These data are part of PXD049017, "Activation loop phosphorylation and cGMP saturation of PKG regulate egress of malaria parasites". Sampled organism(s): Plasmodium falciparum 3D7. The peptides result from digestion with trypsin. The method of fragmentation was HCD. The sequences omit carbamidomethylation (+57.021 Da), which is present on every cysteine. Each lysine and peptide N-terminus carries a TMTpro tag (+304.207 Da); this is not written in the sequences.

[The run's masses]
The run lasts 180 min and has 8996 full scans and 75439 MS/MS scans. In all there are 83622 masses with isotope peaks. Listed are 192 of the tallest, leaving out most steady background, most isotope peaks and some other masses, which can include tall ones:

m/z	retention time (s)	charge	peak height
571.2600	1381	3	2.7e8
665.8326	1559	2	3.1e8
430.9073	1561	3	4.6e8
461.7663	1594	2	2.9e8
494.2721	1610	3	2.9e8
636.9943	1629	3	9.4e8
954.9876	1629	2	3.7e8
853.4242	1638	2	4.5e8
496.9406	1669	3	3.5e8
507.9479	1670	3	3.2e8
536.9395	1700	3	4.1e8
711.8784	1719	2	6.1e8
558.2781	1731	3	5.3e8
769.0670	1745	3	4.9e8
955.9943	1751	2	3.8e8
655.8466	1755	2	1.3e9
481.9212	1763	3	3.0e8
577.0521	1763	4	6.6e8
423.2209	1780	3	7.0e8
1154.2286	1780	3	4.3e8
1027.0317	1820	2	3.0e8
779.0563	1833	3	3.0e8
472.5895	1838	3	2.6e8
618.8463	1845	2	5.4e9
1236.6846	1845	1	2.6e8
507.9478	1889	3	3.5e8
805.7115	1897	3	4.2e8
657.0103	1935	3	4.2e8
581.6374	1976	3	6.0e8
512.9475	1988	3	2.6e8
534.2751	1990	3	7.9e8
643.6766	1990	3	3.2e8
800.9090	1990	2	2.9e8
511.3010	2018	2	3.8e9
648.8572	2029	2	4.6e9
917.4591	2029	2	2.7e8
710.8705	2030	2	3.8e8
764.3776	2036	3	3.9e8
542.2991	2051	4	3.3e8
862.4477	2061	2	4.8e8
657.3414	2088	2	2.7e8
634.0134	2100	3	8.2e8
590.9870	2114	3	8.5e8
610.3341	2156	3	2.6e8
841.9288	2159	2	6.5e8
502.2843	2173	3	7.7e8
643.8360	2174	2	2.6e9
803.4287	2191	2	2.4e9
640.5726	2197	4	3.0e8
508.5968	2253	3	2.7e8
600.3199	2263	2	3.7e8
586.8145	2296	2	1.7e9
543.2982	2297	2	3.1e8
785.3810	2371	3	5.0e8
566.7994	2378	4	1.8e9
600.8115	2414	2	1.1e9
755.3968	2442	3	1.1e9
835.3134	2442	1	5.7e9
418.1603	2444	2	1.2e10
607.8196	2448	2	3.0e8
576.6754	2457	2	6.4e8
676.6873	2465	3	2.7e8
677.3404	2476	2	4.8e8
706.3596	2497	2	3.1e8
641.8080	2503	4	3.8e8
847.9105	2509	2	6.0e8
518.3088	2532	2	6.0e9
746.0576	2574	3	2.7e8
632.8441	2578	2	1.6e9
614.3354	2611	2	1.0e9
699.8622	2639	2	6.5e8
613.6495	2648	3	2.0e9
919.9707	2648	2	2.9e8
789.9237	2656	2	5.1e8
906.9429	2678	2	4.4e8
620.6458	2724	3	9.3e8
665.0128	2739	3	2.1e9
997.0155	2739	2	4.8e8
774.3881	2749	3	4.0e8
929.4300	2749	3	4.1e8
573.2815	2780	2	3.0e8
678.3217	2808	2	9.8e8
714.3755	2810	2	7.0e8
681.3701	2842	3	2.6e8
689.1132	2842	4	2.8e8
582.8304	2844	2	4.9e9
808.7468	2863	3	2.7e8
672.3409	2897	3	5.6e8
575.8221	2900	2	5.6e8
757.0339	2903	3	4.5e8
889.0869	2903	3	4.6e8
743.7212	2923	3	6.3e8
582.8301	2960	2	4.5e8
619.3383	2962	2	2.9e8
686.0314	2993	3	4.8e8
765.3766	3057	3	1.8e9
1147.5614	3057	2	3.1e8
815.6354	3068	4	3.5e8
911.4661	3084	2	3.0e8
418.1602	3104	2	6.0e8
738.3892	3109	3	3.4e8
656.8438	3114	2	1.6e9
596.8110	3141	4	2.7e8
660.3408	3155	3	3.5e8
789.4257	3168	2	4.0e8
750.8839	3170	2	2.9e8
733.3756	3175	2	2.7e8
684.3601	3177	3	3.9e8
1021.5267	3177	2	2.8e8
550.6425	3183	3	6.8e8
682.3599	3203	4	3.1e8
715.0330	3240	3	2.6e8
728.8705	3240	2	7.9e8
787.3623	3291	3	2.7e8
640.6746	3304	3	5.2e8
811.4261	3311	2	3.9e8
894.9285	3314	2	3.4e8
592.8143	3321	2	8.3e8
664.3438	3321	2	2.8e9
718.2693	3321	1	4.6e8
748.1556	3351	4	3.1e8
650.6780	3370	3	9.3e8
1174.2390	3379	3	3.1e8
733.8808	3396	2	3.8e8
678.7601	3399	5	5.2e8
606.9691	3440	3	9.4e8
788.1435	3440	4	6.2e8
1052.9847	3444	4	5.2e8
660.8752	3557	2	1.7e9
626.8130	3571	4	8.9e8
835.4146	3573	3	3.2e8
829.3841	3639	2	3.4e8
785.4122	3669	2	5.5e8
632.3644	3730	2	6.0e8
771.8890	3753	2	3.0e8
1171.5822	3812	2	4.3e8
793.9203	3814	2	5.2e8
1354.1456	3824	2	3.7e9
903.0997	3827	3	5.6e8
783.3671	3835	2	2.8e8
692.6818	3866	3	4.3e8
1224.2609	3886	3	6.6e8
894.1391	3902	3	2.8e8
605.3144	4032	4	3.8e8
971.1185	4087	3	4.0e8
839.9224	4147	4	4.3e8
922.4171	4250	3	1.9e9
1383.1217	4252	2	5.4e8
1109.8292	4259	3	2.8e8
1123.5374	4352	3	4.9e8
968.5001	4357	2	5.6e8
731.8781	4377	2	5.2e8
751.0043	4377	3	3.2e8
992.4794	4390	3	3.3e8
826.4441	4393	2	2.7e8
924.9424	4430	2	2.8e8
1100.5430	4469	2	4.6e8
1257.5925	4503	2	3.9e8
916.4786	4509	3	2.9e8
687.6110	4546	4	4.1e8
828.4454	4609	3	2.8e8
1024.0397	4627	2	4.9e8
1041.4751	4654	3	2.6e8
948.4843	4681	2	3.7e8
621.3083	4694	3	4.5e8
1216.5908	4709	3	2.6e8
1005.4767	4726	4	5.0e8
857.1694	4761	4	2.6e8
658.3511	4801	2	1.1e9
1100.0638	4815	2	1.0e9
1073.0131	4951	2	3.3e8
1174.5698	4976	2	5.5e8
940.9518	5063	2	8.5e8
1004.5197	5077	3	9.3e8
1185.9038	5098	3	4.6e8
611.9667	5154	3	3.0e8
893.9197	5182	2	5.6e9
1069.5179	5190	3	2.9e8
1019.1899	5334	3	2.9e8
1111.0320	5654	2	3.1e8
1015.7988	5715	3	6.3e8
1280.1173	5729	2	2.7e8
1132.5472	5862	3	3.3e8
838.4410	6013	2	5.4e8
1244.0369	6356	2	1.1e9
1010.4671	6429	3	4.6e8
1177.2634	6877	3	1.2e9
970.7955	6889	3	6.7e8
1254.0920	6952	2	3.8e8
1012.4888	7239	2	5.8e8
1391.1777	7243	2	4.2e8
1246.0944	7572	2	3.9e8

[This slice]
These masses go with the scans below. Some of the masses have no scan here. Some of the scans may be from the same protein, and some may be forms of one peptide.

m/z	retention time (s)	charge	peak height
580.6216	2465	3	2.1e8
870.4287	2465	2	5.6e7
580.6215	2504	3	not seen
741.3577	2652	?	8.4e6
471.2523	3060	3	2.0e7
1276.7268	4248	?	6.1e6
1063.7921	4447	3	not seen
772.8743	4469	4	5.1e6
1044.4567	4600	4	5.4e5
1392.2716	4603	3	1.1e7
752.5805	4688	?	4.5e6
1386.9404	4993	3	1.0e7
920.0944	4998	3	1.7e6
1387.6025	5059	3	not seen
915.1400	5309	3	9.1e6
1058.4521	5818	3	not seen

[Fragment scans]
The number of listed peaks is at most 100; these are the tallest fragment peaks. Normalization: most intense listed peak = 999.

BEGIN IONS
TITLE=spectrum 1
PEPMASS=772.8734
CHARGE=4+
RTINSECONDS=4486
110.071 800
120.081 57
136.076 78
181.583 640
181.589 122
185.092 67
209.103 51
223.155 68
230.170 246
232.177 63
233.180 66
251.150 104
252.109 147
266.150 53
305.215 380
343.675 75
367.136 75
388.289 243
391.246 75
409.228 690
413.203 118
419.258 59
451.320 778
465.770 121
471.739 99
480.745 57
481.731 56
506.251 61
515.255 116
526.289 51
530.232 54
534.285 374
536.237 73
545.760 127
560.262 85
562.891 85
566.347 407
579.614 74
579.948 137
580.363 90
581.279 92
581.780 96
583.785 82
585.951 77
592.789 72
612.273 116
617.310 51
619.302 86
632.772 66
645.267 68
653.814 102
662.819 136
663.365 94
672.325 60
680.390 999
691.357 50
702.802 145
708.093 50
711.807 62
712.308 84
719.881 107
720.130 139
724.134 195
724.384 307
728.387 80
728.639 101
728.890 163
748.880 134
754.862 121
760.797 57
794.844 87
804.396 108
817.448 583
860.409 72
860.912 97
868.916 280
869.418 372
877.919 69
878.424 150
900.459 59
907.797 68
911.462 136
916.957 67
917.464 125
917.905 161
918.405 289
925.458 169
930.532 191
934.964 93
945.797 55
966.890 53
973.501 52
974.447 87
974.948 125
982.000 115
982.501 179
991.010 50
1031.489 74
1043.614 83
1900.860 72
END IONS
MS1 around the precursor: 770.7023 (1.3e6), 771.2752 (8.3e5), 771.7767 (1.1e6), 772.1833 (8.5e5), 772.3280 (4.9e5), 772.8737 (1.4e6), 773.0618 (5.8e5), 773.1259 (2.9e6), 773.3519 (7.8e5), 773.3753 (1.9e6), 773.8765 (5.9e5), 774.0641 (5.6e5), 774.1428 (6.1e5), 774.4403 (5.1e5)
Putative peptide: NDSRNS[+79.9663]SHAS[+79.9663]PSVELLLHNDK
Probability: 0.30
Runners-up: NDSRNS[+79.9663]S[+79.9663]HASPSVELLLHNDK [0.25]; NDS[+79.9663]RNSSHAS[+79.9663]PSVELLLHNDK [0.20]; NDS[+79.9663]RNSS[+79.9663]HASPSVELLLHNDK [0.15]
The doubt is over which residue is modified.
From: Inner membrane complex protein 1e, putative (PF3D7_0304100, O97229)
Identified fragments for the first candidate: 680.390 = y3, 110.071 = immonium H, 451.320 = y1, 409.228 = y4^2+, 817.448 = y4, 566.347 = y2, 305.215 = whole tag, 534.285 = b2, 918.405 = b14-H3PO4^2+ M+1, 930.532 = y5, 917.905 = b14-H3PO4^2+, 974.948 = b15-H3PO4^2+ M+1, 465.770 = y5^2+, 413.203 = int. PSVE, 663.365 = y3-NH3, 974.447 = b15-H3PO4^2+, 712.308 = b10-H3PO4^2+ M+1, 1043.614 = y6, 367.136 = int. HND, 592.789 = b8-H3PO4^2+, 632.772 = b8-H2O^2+, 711.807 = b10-H3PO4^2+, 419.258 = b1, 760.797 = b10^2+, 480.745 = b6-H3PO4^2+, 966.890 = b14^2+, 526.289 = int. PSVEL

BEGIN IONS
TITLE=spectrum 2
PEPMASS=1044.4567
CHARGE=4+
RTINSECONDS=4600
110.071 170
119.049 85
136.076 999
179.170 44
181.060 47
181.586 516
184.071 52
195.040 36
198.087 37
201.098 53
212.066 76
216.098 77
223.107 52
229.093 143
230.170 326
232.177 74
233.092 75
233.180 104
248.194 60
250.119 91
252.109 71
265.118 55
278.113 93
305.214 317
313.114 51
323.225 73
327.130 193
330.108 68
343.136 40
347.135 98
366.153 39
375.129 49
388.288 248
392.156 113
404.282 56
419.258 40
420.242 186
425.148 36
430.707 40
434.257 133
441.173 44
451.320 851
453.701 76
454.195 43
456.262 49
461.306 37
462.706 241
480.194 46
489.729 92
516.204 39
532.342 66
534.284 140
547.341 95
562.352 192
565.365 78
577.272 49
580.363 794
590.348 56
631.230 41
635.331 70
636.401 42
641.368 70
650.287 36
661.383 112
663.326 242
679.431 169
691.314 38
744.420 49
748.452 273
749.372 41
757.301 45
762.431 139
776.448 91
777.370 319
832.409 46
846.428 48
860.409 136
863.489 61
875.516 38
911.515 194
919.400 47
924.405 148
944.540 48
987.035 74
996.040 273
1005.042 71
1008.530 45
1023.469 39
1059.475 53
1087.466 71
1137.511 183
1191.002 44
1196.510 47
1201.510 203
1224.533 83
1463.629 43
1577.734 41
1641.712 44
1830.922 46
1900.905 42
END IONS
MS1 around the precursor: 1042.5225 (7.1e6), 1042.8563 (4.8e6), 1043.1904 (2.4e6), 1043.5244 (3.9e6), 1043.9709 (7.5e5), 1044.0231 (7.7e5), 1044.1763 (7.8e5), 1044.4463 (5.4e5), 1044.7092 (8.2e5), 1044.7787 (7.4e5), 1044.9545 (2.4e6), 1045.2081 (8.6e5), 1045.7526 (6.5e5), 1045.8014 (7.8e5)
Putative peptide: DNENM[+15.9949]YNPNDIHNNNYNNYYTNNYS[+79.9663]VEK
Probability: 0.90
From: Inner membrane complex protein 1e, putative (PF3D7_0304100, O97229)
Identified fragments: 136.076 = immonium Y, 451.320 = y1, 580.363 = y2, 777.370 = b4, 305.214 = whole tag, 748.452 = y4-H3PO4, 663.326 = b3, 1201.510 = b7, 911.515 = y5-H3PO4, 327.130 = int. PND, 562.352 = y2-H2O, 420.242 = b1, 1137.511 = b7-CH4SO, 110.071 = immonium H, 679.431 = y3, 924.405 = b5, 229.093 = int. NN, 534.284 = b2, 860.409 = b5-CH4SO, 392.156 = int. NNY, 278.113 = int. YN, 250.119 = int. YN-CO, 216.098 = int. TN, 1087.466 = b6, 252.109 = int. HN, 635.331 = a3, 265.118 = int. YT, 1059.475 = a6, 201.098 = int. NN-CO, 577.272 = int. PNDIH, 456.262 = y5-H3PO4^2+, 846.428 = y4, 480.194 = int. HNNN, 441.173 = int. NYY, 1191.002 = y16-NH3^2+, 1463.629 = b10-CH4SO, 749.372 = a4, 343.136 = int. NNN, 366.153 = int. HNN, 1023.469 = b6-CH4SO, 691.314 = int. PNDIHN, 198.087 = int. TN-H2O, 425.148 = int. NM[+15.9949]Y

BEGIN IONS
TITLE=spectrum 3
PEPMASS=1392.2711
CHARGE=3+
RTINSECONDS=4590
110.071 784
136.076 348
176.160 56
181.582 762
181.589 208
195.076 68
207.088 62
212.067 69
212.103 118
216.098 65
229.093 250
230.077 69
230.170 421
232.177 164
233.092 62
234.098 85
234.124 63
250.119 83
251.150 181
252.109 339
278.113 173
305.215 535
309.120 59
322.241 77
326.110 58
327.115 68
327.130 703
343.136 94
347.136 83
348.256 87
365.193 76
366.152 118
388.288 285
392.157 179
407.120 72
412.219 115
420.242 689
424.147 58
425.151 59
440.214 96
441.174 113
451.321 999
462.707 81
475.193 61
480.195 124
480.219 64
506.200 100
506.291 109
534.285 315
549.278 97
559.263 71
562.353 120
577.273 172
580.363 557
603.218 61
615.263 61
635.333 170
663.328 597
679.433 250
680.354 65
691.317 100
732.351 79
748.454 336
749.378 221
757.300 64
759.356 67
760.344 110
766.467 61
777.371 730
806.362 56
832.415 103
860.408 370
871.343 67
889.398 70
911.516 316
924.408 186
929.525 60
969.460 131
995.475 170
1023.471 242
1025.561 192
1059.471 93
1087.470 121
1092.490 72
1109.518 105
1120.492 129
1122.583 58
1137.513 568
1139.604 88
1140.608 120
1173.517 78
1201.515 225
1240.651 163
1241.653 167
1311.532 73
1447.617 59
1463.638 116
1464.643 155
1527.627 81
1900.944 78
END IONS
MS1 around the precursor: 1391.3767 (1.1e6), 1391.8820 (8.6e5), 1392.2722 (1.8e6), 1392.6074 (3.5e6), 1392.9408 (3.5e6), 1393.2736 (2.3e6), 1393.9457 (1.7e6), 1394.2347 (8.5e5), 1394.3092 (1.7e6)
Same neutral mass as scan 2, at another charge and at about the same time. Recurring here: scan 2's b3, b4, b5, b6, b7, y1, y2 and y3.
Putative peptide: DNENM[+15.9949]YNPNDIHNNNYNNYYTNNYS[+79.9663]VEK
Probability: 0.98
From: Inner membrane complex protein 1e, putative (PF3D7_0304100, O97229)
Identified fragments: 451.321 = y1, 110.071 = immonium H, 777.371 = b4, 327.130 = int. PND, 420.242 = b1, 663.328 = b3, 1137.513 = b7-CH4SO, 580.363 = y2, 305.215 = whole tag, 860.408 = b5-CH4SO, 136.076 = immonium Y, 252.109 = int. HN, 748.454 = y4-H3PO4, 911.516 = y5-H3PO4, 534.285 = b2, 229.093 = int. NN, 679.433 = y3, 1023.471 = b6-CH4SO, 1201.515 = b7, 749.378 = a4, 1025.561 = y6-H3PO4, 924.408 = b5, 251.150 = int. IH, 392.157 = int. NNY, 278.113 = int. YN, 577.273 = int. PNDIH, 635.333 = a3, 1241.653 = y8-H3PO4 M+1, 1240.651 = y8-H3PO4, 1464.643 = b10-CH4SO M+1, 480.195 = int. HNNN, 1087.470 = b6, 562.353 = y2-H2O, 1140.608 = y7-H3PO4 M+1, 212.103 = int. NP, 366.152 = int. HNN, 1463.638 = b10-CH4SO, 441.174 = int. NYY, 760.344 = b4-NH3, 506.291 = a2, 691.317 = int. PNDIHN, 506.200 = int. NNNY, 440.214 = int. PNDI, 343.136 = int. NNN, 1059.471 = a6, 1139.604 = y7-H3PO4, 250.119 = int. YN-CO, 1527.627 = b10, 1173.517 = a7, 365.193 = int. IHN, 889.398 = b12^2+, 230.077 = int. ND, 759.356 = b4-H2O, 216.098 = int. TN, 480.219 = int. NDIH, 425.151 = int. NM[+15.9949]Y

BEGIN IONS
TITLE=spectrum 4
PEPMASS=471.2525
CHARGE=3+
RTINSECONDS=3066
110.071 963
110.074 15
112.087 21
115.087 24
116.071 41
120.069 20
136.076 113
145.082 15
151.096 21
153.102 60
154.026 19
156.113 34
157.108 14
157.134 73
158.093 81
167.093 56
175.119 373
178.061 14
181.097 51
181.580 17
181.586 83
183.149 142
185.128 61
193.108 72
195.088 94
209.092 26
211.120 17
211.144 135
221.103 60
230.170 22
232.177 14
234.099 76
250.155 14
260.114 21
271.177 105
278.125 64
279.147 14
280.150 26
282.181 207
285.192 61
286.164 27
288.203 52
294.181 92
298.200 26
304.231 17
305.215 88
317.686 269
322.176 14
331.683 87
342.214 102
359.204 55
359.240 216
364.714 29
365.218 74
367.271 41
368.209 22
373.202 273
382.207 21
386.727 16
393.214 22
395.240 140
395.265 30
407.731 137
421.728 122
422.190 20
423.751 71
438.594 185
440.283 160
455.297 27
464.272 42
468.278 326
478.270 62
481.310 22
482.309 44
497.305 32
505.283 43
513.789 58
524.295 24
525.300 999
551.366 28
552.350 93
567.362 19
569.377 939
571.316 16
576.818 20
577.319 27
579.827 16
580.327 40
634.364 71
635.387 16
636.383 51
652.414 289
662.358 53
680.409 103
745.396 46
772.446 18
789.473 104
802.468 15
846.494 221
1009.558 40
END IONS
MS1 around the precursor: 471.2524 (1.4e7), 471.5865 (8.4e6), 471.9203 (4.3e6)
Putative peptide: YGHT[+79.9663]PLAIR
Probability: 0.99
From: DNA helicase (PF3D7_1317100, Q8IEE5)
Identified fragments: 525.300 = b2, 110.071 = immonium H, 569.377 = y5, 175.119 = y1, 468.278 = b1, 652.414 = y6-H3PO4, 373.202 = b4-H3PO4^2+, 846.494 = y8-H3PO4, 359.240 = y3, 282.181 = int. PLA, 438.594 = precursor-H3PO4^3+, 440.283 = a1, 183.149 = int. PL-CO, 395.240 = y7-H3PO4^2+, 211.144 = int. PL, 421.728 = b5-H3PO4^2+, 136.076 = immonium Y, 271.177 = y2-NH3, 789.473 = y7-H3PO4, 342.214 = y3-NH3, 195.088 = int. GH, 552.350 = y5-NH3, 305.215 = whole tag, 331.683 = b3^2+, 158.093 = y1-NH3, 157.134 = int. LA-CO, 634.364 = a3, 423.751 = y8-H3PO4^2+, 478.270 = b6-H3PO4^2+, 285.192 = y5^2+, 185.128 = int. LA, 513.789 = b7-H3PO4^2+, 167.093 = int. GH-CO, 662.358 = b3, 288.203 = y2, 745.396 = b4-H3PO4, 497.305 = a2, 395.265 = int. PLAI, 455.297 = y4-NH3, 112.087 = immonium R-NH3, 422.190 = b4^2+, 157.108 = y1-H2O

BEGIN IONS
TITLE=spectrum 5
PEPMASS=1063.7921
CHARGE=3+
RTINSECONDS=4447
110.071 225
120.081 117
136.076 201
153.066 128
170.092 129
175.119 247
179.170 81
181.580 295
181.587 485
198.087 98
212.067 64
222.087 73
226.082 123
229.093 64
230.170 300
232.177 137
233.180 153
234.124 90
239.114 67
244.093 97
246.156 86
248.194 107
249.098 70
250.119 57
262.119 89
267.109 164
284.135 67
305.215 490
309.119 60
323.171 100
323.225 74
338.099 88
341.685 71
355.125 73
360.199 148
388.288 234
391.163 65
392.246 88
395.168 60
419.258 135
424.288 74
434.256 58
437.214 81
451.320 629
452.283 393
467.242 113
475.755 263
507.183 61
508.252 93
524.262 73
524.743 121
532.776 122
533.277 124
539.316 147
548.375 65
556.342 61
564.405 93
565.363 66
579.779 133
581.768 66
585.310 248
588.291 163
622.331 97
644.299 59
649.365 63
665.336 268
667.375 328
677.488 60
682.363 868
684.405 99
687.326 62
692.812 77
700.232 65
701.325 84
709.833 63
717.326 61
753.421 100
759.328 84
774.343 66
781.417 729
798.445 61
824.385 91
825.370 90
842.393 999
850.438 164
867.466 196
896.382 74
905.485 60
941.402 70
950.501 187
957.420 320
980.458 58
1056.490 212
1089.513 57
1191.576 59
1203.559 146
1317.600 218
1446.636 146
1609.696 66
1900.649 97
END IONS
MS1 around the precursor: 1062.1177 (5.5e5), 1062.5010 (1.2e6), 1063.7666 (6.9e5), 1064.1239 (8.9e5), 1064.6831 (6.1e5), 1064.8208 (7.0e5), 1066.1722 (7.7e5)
Putative peptide: FSQNS[+79.9663]M[+15.9949]NQENYENFVDCPPQNAR
Probability: 0.90
From: Inner membrane complex protein 1e, putative (PF3D7_0304100, O97229)
Identified fragments: 842.393 = y7, 682.363 = y6, 781.417 = b4, 305.215 = whole tag, 452.283 = b1, 667.375 = b3, 957.420 = y8, 665.336 = y6-NH3, 585.310 = y5, 175.119 = y1, 1317.600 = y11, 1056.490 = y9, 136.076 = immonium Y, 850.438 = b5-H3PO4, 360.199 = y3, 539.316 = b2, 1446.636 = y12, 1203.559 = y10, 226.082 = int. EN-H2O, 120.081 = immonium F, 323.171 = int. PPQ, 753.421 = a4, 244.093 = int. EN, 508.252 = int. PPQNA, 234.124 = int. NF-CO, 825.370 = y7-NH3, 262.119 = int. NF, 246.156 = y2, 437.214 = int. PPQN, 424.288 = a1, 341.685 = y6^2+, 1609.696 = y13, 391.163 = int. ENF, 649.365 = b3-H2O

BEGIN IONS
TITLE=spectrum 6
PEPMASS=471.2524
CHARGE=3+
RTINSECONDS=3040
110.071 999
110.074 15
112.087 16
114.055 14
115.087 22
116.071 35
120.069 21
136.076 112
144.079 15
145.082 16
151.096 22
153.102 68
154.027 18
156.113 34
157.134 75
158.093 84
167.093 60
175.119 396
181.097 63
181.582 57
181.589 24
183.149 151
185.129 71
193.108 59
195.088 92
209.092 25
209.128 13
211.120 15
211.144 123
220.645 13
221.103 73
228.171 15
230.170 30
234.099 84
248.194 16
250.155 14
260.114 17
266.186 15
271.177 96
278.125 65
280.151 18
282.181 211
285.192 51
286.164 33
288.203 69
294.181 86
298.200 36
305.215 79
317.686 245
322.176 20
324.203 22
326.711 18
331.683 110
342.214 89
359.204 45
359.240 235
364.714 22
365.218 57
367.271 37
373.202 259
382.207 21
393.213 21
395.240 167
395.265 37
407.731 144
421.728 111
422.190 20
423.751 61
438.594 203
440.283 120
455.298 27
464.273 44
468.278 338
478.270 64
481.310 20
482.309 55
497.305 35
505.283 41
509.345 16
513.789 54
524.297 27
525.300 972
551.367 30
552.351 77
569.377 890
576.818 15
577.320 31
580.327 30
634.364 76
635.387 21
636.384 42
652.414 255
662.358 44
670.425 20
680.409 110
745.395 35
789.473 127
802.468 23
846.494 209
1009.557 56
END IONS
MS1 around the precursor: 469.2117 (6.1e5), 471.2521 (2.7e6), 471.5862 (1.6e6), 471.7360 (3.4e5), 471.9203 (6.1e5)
Same precursor as scan 4 and at about the same time. Recurring here: that scan's b3, b3^2+, b4^2+, y1, y2, y3, y5 and y5^2+.
Putative peptide: YGHT[+79.9663]PLAIR
Probability: 0.99
From: DNA helicase (PF3D7_1317100, Q8IEE5)
Identified fragments: 110.071 = immonium H, 525.300 = b2, 569.377 = y5, 175.119 = y1, 468.278 = b1, 373.202 = b4-H3PO4^2+, 652.414 = y6-H3PO4, 359.240 = y3, 282.181 = int. PLA, 846.494 = y8-H3PO4, 438.594 = precursor-H3PO4^3+, 395.240 = y7-H3PO4^2+, 183.149 = int. PL-CO, 789.473 = y7-H3PO4, 211.144 = int. PL, 440.283 = a1, 136.076 = immonium Y, 421.728 = b5-H3PO4^2+, 331.683 = b3^2+, 271.177 = y2-NH3, 195.088 = int. GH, 342.214 = y3-NH3, 158.093 = y1-NH3, 305.215 = whole tag, 552.351 = y5-NH3, 634.364 = a3, 157.134 = int. LA-CO, 185.129 = int. LA, 288.203 = y2, 478.270 = b6-H3PO4^2+, 423.751 = y8-H3PO4^2+, 167.093 = int. GH-CO, 513.789 = b7-H3PO4^2+, 285.192 = y5^2+, 662.358 = b3, 395.265 = int. PLAI, 497.305 = a2, 745.395 = b4-H3PO4, 455.298 = y4-NH3, 422.190 = b4^2+, 326.711 = y6-H3PO4^2+, 112.087 = immonium R-NH3

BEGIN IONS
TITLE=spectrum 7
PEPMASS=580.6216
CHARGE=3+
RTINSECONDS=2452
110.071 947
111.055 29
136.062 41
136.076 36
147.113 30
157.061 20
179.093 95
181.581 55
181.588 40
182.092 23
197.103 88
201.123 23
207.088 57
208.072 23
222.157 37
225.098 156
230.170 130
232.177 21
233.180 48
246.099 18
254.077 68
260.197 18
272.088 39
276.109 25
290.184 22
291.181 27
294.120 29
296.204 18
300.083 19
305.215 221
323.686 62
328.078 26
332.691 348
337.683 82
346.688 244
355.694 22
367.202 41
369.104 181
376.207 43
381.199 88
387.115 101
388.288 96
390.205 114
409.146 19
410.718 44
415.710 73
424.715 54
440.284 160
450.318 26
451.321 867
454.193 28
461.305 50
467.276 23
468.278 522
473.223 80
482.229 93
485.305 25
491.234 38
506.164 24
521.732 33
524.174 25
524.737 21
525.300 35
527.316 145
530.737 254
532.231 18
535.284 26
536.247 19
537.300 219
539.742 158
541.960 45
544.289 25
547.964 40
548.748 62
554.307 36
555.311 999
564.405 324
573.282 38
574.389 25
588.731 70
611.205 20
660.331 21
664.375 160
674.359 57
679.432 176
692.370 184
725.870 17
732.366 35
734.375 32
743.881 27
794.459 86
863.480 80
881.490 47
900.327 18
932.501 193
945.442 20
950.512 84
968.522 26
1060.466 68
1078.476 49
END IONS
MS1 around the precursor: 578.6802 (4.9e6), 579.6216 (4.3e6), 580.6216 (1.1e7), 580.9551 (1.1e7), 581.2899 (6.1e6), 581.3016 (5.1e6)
Putative peptide: YSHS[+79.9663]SDDIK
Probability: 0.70
Runners-up: YSHSS[+79.9663]DDIK [0.25]
The doubt is over which residue is modified.
From: Myosin E, putative (PF3D7_0613900, C6KSY1)
Identified fragments for the first candidate: 555.311 = b2, 110.071 = immonium H, 451.321 = y1, 468.278 = b1, 564.405 = y2, 346.688 = b3^2+, 305.215 = whole tag, 537.300 = b2-H2O, 692.370 = b3, 679.432 = y3, 440.284 = a1, 664.375 = a3, 539.742 = b7-H3PO4^2+, 225.098 = int. SH, 527.316 = a2, 482.229 = b6-H3PO4^2+, 381.199 = b4-H3PO4^2+, 197.103 = int. SH-CO, 794.459 = y4, 950.512 = y6-H3PO4, 337.683 = b3-H2O^2+, 863.480 = y5-H2O, 588.731 = b7^2+, 674.359 = b3-H2O, 207.088 = int. SH-H2O, 424.715 = b5-H3PO4^2+, 1078.476 = b7-H3PO4, 881.490 = y5, 547.964 = precursor-H3PO4^3+, 136.076 = immonium Y, 544.289 = y7-H3PO4^2+

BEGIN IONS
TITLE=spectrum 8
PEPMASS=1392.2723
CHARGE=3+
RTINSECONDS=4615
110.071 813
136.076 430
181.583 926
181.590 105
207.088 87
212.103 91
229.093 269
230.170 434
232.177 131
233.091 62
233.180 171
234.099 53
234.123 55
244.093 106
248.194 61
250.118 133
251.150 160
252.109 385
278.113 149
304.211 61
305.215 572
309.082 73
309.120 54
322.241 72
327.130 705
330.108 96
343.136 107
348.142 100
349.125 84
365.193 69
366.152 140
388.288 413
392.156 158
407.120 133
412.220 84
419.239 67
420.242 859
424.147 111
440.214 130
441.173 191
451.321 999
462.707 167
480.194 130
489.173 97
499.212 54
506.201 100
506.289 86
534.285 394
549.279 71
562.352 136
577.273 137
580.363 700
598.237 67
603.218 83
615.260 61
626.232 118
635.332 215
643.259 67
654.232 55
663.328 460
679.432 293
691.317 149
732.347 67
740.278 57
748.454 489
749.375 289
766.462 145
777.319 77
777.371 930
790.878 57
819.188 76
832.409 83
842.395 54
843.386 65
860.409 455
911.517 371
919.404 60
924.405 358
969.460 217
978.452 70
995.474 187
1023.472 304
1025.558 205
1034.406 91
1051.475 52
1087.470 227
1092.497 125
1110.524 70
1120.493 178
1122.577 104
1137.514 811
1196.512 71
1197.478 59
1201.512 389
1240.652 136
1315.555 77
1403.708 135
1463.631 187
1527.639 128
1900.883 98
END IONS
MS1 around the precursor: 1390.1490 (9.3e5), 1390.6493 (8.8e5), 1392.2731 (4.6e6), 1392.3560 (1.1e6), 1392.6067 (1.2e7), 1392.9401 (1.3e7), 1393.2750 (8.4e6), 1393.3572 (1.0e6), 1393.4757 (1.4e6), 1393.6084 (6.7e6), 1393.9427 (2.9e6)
Same neutral mass as scan 2, at another charge and at about the same time. Recurring here: scan 2's b3, b4, b5, b6, b7, y1, y2 and y3.
Putative peptide: DNENM[+15.9949]YNPNDIHNNNYNNYYTNNYS[+79.9663]VEK
Probability: 0.98
From: Inner membrane complex protein 1e, putative (PF3D7_0304100, O97229)
Identified fragments: 451.321 = y1, 777.371 = b4, 420.242 = b1, 110.071 = immonium H, 1137.514 = b7-CH4SO, 327.130 = int. PND, 580.363 = y2, 305.215 = whole tag, 748.454 = y4-H3PO4, 663.328 = b3, 860.409 = b5-CH4SO, 136.076 = immonium Y, 534.285 = b2, 1201.512 = b7, 252.109 = int. HN, 911.517 = y5-H3PO4, 924.405 = b5, 1023.472 = b6-CH4SO, 679.432 = y3, 749.375 = a4, 229.093 = int. NN, 1087.470 = b6, 635.332 = a3, 1025.558 = y6-H3PO4, 441.173 = int. NPND, 1463.631 = b10-CH4SO, 251.150 = int. IH, 392.156 = int. NNY, 278.113 = int. YN, 691.317 = int. PNDIHN, 366.152 = int. HNN, 577.273 = int. PNDIH, 562.352 = y2-H2O, 1240.652 = y8-H3PO4, 1403.708 = y9-H3PO4, 250.118 = int. YN-CO, 440.214 = int. PNDI, 480.194 = int. HNNN, 1527.639 = b10, 343.136 = int. NNN, 244.093 = int. NE, 506.201 = int. NNNY, 212.103 = int. NP, 506.289 = a2, 365.193 = int. IHN

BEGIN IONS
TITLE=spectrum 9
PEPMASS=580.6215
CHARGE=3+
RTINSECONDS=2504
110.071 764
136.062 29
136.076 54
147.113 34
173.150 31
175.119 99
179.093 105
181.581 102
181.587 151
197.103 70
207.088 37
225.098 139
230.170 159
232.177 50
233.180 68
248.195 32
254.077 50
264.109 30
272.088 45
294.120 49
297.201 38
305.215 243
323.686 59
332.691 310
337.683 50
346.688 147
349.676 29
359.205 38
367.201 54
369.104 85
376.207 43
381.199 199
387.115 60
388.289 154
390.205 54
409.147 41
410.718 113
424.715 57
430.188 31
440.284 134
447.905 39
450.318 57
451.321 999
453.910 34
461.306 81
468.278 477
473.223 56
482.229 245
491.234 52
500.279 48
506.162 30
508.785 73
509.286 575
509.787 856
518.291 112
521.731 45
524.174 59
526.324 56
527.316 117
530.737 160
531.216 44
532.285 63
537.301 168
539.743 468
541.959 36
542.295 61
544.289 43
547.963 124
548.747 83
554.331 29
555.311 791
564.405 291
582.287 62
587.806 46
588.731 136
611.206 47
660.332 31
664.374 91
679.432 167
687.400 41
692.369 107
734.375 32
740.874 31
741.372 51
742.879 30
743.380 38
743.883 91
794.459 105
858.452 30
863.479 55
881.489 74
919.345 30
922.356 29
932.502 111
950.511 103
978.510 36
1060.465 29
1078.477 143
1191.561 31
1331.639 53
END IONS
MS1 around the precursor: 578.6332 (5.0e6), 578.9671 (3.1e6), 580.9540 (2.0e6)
Putative peptide: YSHS[+79.9663]SDDIK
Probability: 0.98
From: Myosin E, putative (PF3D7_0613900, C6KSY1)
Identified fragments: 451.321 = y1, 555.311 = b2, 110.071 = immonium H, 468.278 = b1, 539.743 = b7-H3PO4^2+, 564.405 = y2, 482.229 = b6-H3PO4^2+, 305.215 = whole tag, 381.199 = b4-H3PO4^2+, 537.301 = b2-H2O, 679.432 = y3, 346.688 = b3^2+, 1078.477 = b7-H3PO4, 225.098 = int. SH, 588.731 = b7^2+, 440.284 = a1, 547.963 = precursor-H3PO4^3+, 527.316 = a2, 692.369 = b3, 794.459 = y4, 950.511 = y6-H3PO4, 664.374 = a3, 881.489 = y5, 197.103 = int. SH-CO, 424.715 = b5-H3PO4^2+, 863.479 = y5-H2O, 136.076 = immonium Y, 337.683 = b3-H2O^2+, 587.806 = y8-H3PO4^2+, 531.216 = b6^2+, 544.289 = y7-H3PO4^2+, 207.088 = int. SH-H2O, 1191.561 = b8-H3PO4, 430.188 = b4^2+

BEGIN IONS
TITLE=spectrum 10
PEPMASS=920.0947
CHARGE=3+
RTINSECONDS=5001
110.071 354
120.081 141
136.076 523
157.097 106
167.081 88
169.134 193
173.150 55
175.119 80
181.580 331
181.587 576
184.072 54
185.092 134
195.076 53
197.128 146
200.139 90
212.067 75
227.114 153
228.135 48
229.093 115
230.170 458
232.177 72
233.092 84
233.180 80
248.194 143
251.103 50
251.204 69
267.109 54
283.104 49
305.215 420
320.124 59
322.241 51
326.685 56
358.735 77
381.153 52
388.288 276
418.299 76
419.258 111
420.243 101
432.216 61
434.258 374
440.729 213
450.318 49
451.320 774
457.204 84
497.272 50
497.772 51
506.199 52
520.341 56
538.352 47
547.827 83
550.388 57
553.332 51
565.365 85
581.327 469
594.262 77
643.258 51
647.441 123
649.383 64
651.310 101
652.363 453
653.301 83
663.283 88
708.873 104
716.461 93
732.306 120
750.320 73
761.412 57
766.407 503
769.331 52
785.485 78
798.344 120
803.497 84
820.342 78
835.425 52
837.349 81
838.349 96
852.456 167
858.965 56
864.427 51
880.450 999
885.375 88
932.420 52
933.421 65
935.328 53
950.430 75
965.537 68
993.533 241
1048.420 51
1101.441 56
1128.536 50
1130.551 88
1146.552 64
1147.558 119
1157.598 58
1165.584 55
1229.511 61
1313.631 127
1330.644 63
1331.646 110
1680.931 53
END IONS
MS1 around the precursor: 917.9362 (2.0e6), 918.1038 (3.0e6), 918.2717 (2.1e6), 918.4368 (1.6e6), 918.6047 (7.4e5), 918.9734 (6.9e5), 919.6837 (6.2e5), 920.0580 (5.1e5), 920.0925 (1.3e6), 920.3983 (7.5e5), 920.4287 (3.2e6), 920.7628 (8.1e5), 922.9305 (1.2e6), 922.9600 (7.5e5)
Putative peptide: EFANNIYSSPSPVLSSS[+79.9663]HTEHA
Probability: 0.85
Runners-up: EFANNIYSSPSPVLSS[+79.9663]SHTEHA [0.10]
The doubt is over which residue is modified.
From: Inner membrane complex protein 1e, putative (PF3D7_0304100, O97229)
Identified fragments for the first candidate: 880.450 = b5, 136.076 = immonium Y, 766.407 = b4, 581.327 = b2, 652.363 = b3, 305.215 = whole tag, 434.258 = b1, 110.071 = immonium H, 993.533 = b6, 852.456 = a5, 227.114 = y2, 120.081 = immonium F, 1313.631 = b9-NH3, 663.283 = y6-H3PO4, 457.204 = y4, 837.349 = y8-H3PO4, 594.262 = y5, 950.430 = y9-H3PO4, 750.320 = y7-H3PO4, 965.537 = a6, 1146.552 = y11-H3PO4, 935.328 = y8, 553.332 = a2, 1048.420 = y9

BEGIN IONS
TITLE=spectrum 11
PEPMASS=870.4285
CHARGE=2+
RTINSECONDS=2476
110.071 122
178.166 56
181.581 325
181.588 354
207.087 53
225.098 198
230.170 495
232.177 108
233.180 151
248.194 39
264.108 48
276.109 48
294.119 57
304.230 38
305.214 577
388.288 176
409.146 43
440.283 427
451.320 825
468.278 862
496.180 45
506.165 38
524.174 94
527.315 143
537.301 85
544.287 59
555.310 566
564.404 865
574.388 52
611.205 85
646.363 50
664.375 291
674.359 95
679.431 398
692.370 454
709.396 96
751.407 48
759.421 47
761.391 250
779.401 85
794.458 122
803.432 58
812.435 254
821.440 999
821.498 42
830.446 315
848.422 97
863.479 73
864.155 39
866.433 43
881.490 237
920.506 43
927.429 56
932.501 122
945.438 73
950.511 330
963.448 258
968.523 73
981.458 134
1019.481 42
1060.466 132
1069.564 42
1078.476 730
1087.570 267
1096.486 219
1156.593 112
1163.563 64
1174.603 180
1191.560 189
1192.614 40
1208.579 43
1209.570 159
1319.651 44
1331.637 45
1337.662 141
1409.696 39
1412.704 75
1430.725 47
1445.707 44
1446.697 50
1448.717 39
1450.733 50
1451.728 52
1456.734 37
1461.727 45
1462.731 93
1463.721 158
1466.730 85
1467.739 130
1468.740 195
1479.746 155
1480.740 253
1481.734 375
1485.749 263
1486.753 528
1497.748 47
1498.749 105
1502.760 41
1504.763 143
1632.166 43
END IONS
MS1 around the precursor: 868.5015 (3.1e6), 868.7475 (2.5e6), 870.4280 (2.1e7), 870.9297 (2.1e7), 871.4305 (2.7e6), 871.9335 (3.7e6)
Same neutral mass as scan 9, in a different charge state and at about the same time. A modification may sit on another residue here, which would move the fragments between the two sites. Recurring here: scan 9's b1, b2, b3, y1, y2, y3 and y4.
Putative peptide: YSHSS[+79.9663]DDIK
Probability: 0.70
Runners-up: YSHS[+79.9663]SDDIK [0.25]
The doubt is over which residue is modified.
From: Myosin E, putative (PF3D7_0613900, C6KSY1)
Identified fragments for the first candidate: 821.440 = precursor-H3PO4^2+, 564.404 = y2, 468.278 = b1, 451.320 = y1, 1078.476 = b7-H3PO4, 305.214 = whole tag, 555.310 = b2, 692.370 = b3, 440.283 = a1, 679.431 = y3, 950.511 = y6-H3PO4, 664.375 = a3, 1087.570 = y7-H3PO4, 963.448 = b6-H3PO4, 761.391 = b4-H2O, 225.098 = int. SH, 1191.560 = b8-H3PO4, 1174.603 = y8-H3PO4, 527.315 = a2, 794.458 = y4, 110.071 = immonium H, 848.422 = b5-H3PO4, 674.359 = b3-H2O, 537.301 = b2-H2O, 779.401 = b4, 863.479 = y5-H3PO4, 544.287 = y7-H3PO4^2+, 207.087 = int. SH-H2O, 751.407 = a4

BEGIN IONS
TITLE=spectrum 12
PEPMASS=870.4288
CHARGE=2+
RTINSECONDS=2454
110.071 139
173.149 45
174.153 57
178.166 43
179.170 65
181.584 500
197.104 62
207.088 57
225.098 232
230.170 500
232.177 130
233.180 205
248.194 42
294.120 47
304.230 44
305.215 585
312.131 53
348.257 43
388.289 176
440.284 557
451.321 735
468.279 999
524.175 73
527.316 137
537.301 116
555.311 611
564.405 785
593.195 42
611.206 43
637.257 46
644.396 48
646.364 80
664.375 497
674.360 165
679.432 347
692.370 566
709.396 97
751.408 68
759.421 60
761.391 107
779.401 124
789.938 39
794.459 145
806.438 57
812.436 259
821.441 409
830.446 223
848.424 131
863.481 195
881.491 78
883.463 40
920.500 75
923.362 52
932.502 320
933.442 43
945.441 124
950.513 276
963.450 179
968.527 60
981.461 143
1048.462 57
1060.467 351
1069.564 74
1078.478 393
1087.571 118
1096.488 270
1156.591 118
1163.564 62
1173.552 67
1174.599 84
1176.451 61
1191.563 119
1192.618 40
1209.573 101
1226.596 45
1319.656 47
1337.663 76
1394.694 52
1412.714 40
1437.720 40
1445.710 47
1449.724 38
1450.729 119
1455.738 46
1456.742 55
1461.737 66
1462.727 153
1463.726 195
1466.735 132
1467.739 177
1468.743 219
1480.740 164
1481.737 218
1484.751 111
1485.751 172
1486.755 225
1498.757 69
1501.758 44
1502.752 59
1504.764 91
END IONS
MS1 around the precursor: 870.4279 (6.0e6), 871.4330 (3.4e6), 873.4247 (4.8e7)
Same neutral mass as scan 9, at another charge. A modification may sit on another residue here, which would move the fragments between the two sites. Shared peaks include scan 9's b1, b2, b3, y1, y2, y3 and y4.
Putative peptide: YSHSS[+79.9663]DDIK
Probability: 0.95
From: Myosin E, putative (PF3D7_0613900, C6KSY1)
Identified fragments: 468.279 = b1, 564.405 = y2, 451.321 = y1, 555.311 = b2, 305.215 = whole tag, 692.370 = b3, 440.284 = a1, 664.375 = a3, 821.441 = precursor-H3PO4^2+, 1078.478 = b7-H3PO4, 679.432 = y3, 950.513 = y6-H3PO4, 225.098 = int. SH, 863.481 = y5-H3PO4, 963.450 = b6-H3PO4, 674.360 = b3-H2O, 794.459 = y4, 110.071 = immonium H, 527.316 = a2, 848.424 = b5-H3PO4, 779.401 = b4, 1191.563 = b8-H3PO4, 1087.571 = y7-H3PO4, 537.301 = b2-H2O, 761.391 = b4-H2O, 1174.599 = y8-H3PO4, 751.408 = a4, 197.104 = int. SH-CO, 1176.451 = b7, 207.088 = int. SH-H2O, 312.131 = int. SHS, 294.120 = int. SHS-H2O

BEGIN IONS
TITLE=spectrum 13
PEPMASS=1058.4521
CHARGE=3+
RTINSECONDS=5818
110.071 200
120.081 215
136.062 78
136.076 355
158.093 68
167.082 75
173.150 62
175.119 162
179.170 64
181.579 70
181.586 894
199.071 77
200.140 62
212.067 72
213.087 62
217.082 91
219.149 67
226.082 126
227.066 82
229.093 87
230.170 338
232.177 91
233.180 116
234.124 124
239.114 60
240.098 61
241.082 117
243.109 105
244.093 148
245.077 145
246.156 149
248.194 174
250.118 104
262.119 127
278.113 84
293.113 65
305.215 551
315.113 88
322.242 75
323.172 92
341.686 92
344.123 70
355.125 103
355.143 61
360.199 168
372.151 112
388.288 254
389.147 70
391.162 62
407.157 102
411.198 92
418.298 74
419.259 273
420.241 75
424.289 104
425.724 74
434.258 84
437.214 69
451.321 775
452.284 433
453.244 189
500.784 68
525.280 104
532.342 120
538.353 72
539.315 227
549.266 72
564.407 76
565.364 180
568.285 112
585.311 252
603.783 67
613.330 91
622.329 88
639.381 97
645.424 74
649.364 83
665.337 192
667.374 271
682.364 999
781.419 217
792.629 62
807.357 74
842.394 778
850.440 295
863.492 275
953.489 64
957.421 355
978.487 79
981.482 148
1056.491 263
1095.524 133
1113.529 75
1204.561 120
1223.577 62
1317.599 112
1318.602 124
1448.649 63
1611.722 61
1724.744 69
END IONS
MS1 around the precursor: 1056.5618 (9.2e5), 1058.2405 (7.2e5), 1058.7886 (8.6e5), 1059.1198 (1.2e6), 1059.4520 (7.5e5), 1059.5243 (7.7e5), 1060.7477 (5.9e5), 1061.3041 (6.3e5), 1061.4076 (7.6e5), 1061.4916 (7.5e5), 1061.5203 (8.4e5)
Compared with scan 5, the neutral mass is about 16.02 Da lighter. The peaks in common include that scan's y3, y5, y6, y6^2+, y7, y8, y9 and y11.
Putative peptide: FSQNS[+79.9663]MNQENYENFVDCPPQNAR
Probability: 0.99
From: Inner membrane complex protein 1e, putative (PF3D7_0304100, O97229)
Identified fragments: 682.364 = y6, 842.394 = y7, 305.215 = whole tag, 452.284 = b1, 957.421 = y8, 136.076 = immonium Y, 850.440 = b5-H3PO4, 667.374 = b3, 1056.491 = y9, 585.311 = y5, 539.315 = b2, 781.419 = b4, 120.081 = immonium F, 665.337 = y6-NH3, 360.199 = y3, 175.119 = y1, 246.156 = y2, 981.482 = b6-H3PO4, 244.093 = int. EN, 1095.524 = b7-H3PO4, 262.119 = int. NF, 226.082 = int. EN-H2O, 234.124 = int. NF-CO, 1318.602 = y11 M+1, 1317.599 = y11, 372.151 = int. NQE, 568.285 = y5-NH3, 243.109 = int. QN, 250.118 = int. NY-CO, 424.289 = a1, 407.157 = int. ENY, 639.381 = a3, 341.686 = y6^2+, 411.198 = int. PQNA, 323.172 = int. PPQ, 278.113 = int. NY, 649.364 = b3-H2O, 389.147 = int. ENY-H2O, 437.214 = int. PPQN, 158.093 = y1-NH3, 293.113 = int. YE, 1223.577 = b8-H3PO4, 391.162 = int. ENF, 355.143 = int. CPP

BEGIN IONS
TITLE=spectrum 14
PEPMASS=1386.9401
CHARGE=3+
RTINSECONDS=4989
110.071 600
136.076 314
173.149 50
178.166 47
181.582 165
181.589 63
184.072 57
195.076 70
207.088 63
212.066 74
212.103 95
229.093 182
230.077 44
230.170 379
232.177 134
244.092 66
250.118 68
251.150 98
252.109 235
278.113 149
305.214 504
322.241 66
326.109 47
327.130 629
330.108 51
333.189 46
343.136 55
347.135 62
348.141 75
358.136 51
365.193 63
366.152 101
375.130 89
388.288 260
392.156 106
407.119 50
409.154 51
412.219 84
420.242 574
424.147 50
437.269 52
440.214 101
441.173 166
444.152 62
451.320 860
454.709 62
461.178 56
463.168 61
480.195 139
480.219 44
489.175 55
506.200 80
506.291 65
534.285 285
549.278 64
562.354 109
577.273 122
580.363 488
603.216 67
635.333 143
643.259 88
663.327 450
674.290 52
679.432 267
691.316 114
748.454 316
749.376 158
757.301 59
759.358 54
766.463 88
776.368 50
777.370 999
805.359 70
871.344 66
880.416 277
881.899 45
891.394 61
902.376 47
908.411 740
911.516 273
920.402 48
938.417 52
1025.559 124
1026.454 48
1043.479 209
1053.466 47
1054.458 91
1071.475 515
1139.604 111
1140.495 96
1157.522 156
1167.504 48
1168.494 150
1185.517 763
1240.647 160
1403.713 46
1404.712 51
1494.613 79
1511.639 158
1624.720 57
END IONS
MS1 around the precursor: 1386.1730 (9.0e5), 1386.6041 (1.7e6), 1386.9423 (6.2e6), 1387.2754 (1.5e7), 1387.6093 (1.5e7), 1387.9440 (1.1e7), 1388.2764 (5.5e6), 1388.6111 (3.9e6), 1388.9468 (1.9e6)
Compared with scan 3, the neutral mass is about 15.99 Da lighter. The peaks in common include that scan's b1, b2, b3, b4, y1, y2 and y3. Shifted by that mass: scan 3's b5 to 908.411, b6 to 1071.475, b7 to 1185.517, b10 to 1511.639.
Putative peptide: DNENMYNPNDIHNNNYNNYYTNNYS[+79.9663]VEK
Probability: 0.99
From: Inner membrane complex protein 1e, putative (PF3D7_0304100, O97229)
Identified fragments: 777.370 = b4, 451.320 = y1, 1185.517 = b7, 908.411 = b5, 327.130 = int. PND, 110.071 = immonium H, 420.242 = b1, 1071.475 = b6, 305.214 = whole tag, 580.363 = y2, 663.327 = b3, 748.454 = y4-H3PO4, 136.076 = immonium Y, 534.285 = b2, 880.416 = a5, 911.516 = y5-H3PO4, 679.432 = y3, 252.109 = int. HN, 1043.479 = a6, 229.093 = int. NN, 441.173 = int. NPND, 1240.647 = y8-H3PO4, 749.376 = a4, 1511.639 = b10, 1157.522 = a7, 1168.494 = b7-NH3, 278.113 = int. YN, 635.333 = a3, 480.195 = int. HNNN, 1025.559 = y6-H3PO4, 577.273 = int. PNDIH, 691.316 = int. PNDIHN, 1139.604 = y7-H3PO4, 562.354 = y2-H2O, 392.156 = int. NNY, 366.152 = int. HNN, 440.214 = int. PNDI, 251.150 = int. IH, 212.103 = int. NP, 1054.458 = b6-NH3, 506.200 = int. NNNY, 1494.613 = b10-NH3, 250.118 = int. YN-CO, 244.092 = int. NE, 506.291 = a2, 365.193 = int. IHN, 1624.720 = b11, 343.136 = int. NNN, 489.175 = int. NENM, 759.358 = b4-H2O, 938.417 = b13^2+, 1404.712 = y9-H3PO4 M+1, 409.154 = int. NMY, 358.136 = int. NEN, 1167.504 = b7-H2O, 1053.466 = b6-H2O, 1403.713 = y9-H3PO4, 480.219 = int. NDIH, 230.077 = int. ND

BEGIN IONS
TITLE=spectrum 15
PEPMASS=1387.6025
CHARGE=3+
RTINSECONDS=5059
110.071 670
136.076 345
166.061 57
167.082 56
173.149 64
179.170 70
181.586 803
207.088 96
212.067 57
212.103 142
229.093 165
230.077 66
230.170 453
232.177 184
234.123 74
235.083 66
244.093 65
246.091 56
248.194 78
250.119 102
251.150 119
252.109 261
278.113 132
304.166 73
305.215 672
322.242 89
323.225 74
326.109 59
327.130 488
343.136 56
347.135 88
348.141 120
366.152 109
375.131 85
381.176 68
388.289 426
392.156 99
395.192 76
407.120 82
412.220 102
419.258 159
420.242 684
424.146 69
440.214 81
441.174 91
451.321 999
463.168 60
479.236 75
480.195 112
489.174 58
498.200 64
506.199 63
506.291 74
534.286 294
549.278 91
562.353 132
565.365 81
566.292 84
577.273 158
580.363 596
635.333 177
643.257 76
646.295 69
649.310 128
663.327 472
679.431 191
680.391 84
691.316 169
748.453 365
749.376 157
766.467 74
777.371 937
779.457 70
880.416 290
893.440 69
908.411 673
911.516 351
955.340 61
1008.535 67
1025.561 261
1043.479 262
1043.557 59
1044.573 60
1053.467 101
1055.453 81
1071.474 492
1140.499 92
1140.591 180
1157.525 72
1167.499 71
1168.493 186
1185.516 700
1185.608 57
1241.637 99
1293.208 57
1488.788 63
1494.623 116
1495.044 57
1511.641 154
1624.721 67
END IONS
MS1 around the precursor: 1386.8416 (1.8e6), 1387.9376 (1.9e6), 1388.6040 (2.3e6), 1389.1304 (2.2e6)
Putative peptide: DNENMYNPNDIHNNNYNNYYTNNYS[+79.9663]VEK picked at isotope +2
Probability: 0.80
Runners-up: another sequence or form [0.20]
From: Inner membrane complex protein 1e, putative (PF3D7_0304100, O97229), if the peptide is right
Identified fragments: 451.321 = y1, 777.371 = b4, 1185.516 = b7, 420.242 = b1, 908.411 = b5, 305.215 = whole tag, 110.071 = immonium H, 580.363 = y2, 1071.474 = b6, 327.130 = int. PND, 663.327 = b3, 748.453 = y4-H3PO4, 911.516 = y5-H3PO4, 136.076 = immonium Y, 534.286 = b2, 880.416 = a5, 1043.479 = a6, 252.109 = int. HN, 1025.561 = y6-H3PO4, 679.431 = y3, 1168.493 = b7-NH3, 635.333 = a3, 691.316 = int. PNDIHN, 229.093 = int. NN, 577.273 = int. PNDIH, 749.376 = a4, 1511.641 = b10, 212.103 = int. NP, 278.113 = int. YN, 562.353 = y2-H2O, 251.150 = int. IH, 1494.623 = b10-NH3, 480.195 = int. HNNN, 366.152 = int. HNN, 250.119 = int. YN-CO, 1053.467 = b6-H2O, 392.156 = int. NNY, 441.174 = int. NYY, 375.131 = int. ENM, 440.214 = int. PNDI, 479.236 = int. IHNN, 506.291 = a2, 1157.525 = a7, 1167.499 = b7-H2O, 646.295 = b3-NH3, 1624.721 = b11, 230.077 = int. ND, 244.093 = int. NE, 506.199 = int. NNNY, 489.174 = int. NENM, 246.091 = int. NM, 343.136 = int. NNN

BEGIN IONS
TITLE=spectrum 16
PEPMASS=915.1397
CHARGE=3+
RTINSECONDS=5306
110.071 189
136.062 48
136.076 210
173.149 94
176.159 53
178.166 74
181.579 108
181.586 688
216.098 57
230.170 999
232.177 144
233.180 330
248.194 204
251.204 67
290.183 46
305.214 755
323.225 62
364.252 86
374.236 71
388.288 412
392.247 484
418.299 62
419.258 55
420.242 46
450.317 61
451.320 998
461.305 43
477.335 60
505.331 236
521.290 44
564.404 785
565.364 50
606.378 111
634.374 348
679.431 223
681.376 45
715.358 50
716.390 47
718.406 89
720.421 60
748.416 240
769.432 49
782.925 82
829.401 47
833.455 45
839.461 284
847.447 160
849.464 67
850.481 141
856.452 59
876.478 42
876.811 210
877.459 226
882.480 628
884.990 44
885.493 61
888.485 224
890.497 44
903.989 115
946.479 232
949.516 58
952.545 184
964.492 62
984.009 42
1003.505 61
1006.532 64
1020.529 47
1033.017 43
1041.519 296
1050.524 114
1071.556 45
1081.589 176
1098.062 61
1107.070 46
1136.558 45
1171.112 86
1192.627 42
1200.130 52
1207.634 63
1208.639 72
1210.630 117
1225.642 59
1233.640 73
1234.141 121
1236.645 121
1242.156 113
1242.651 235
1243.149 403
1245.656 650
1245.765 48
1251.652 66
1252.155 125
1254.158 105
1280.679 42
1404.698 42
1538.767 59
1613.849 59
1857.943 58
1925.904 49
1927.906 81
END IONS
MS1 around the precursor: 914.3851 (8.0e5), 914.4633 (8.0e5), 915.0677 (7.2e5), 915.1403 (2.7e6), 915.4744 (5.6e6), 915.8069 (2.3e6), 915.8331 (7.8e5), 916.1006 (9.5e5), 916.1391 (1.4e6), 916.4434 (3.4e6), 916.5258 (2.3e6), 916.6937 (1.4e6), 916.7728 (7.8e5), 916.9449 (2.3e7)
Putative peptide: SLENES[+79.9663]GKEELCDLK
Probability: 0.99
From: Myosin E, putative (PF3D7_0613900, C6KSY1)
Identified fragments: 451.320 = y1, 564.404 = y2, 305.214 = whole tag, 882.480 = precursor-H3PO4^3+, 392.247 = b1, 634.374 = b3, 1041.519 = b13-H3PO4^2+, 839.461 = y4, 748.416 = b4, 505.331 = b2, 946.479 = b6-H3PO4, 877.459 = b5, 679.431 = y3, 952.545 = y5, 1081.589 = y6, 847.447 = b10-H3PO4^2+, 850.481 = y9^2+, 1210.630 = y7, 903.989 = b11-H3PO4^2+, 606.378 = a3, 718.406 = b8-H3PO4^2+, 364.252 = a1, 782.925 = b9-H3PO4^2+, 849.464 = a5, 1006.532 = y12-H3PO4^2+, 1003.505 = b7-H3PO4, 1098.062 = b14-H3PO4^2+, 885.493 = y10-H3PO4^2+ M+1, 720.421 = a4, 477.335 = a2, 949.516 = y11-H3PO4^2+, 884.990 = y10-H3PO4^2+, 984.009 = b12-H3PO4^2+, 1192.627 = y7-H2O

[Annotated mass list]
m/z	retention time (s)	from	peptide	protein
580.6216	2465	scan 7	YSHS[+79.9663]SDDIK (site uncertain)	Myosin E, putative (C6KSY1)
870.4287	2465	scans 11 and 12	YSHSS[+79.9663]DDIK	Myosin E, putative (C6KSY1)
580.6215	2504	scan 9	YSHS[+79.9663]SDDIK	Myosin E, putative (C6KSY1)
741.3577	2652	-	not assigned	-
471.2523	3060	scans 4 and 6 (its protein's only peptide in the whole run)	YGHT[+79.9663]PLAIR	DNA helicase (Q8IEE5) (rests on one peptide)
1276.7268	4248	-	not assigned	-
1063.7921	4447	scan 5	FSQNS[+79.9663]M[+15.9949]NQENYENFVDCPPQNAR	Inner membrane complex protein 1e, putative (O97229)
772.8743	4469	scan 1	NDSRNS[+79.9663]SHAS[+79.9663]PSVELLLHNDK (site uncertain)	Inner membrane complex protein 1e, putative (O97229)
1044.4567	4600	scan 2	DNENM[+15.9949]YNPNDIHNNNYNNYYTNNYS[+79.9663]VEK	Inner membrane complex protein 1e, putative (O97229)
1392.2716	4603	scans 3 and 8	DNENM[+15.9949]YNPNDIHNNNYNNYYTNNYS[+79.9663]VEK	Inner membrane complex protein 1e, putative (O97229)
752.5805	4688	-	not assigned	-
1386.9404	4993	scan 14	DNENMYNPNDIHNNNYNNYYTNNYS[+79.9663]VEK	Inner membrane complex protein 1e, putative (O97229)
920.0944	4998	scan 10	EFANNIYSSPSPVLSSS[+79.9663]HTEHA (site uncertain)	Inner membrane complex protein 1e, putative (O97229)
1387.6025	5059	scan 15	DNENMYNPNDIHNNNYNNYYTNNYS[+79.9663]VEK picked at isotope +2 (uncertain)	Inner membrane complex protein 1e, putative (O97229), if the peptide is right
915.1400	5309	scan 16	SLENES[+79.9663]GKEELCDLK	Myosin E, putative (C6KSY1)
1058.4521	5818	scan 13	FSQNS[+79.9663]MNQENYENFVDCPPQNAR	Inner membrane complex protein 1e, putative (O97229)

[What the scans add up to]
- Scans 1, 2, 3, 5, 8, 10, 13 and 14: 4 peptides of Inner membrane complex protein 1e, putative (PF3D7_0304100, O97229). These scans cover residues 35-62, 65-87, 381-401 and 504-525 of its 525 residues. Scan 15 may belong here too.
- Scans 7, 9, 11, 12 and 16: 2 peptides of Myosin E, putative (PF3D7_0613900, C6KSY1). These scans cover residues 150-158 and 906-920 of its 2153 residues.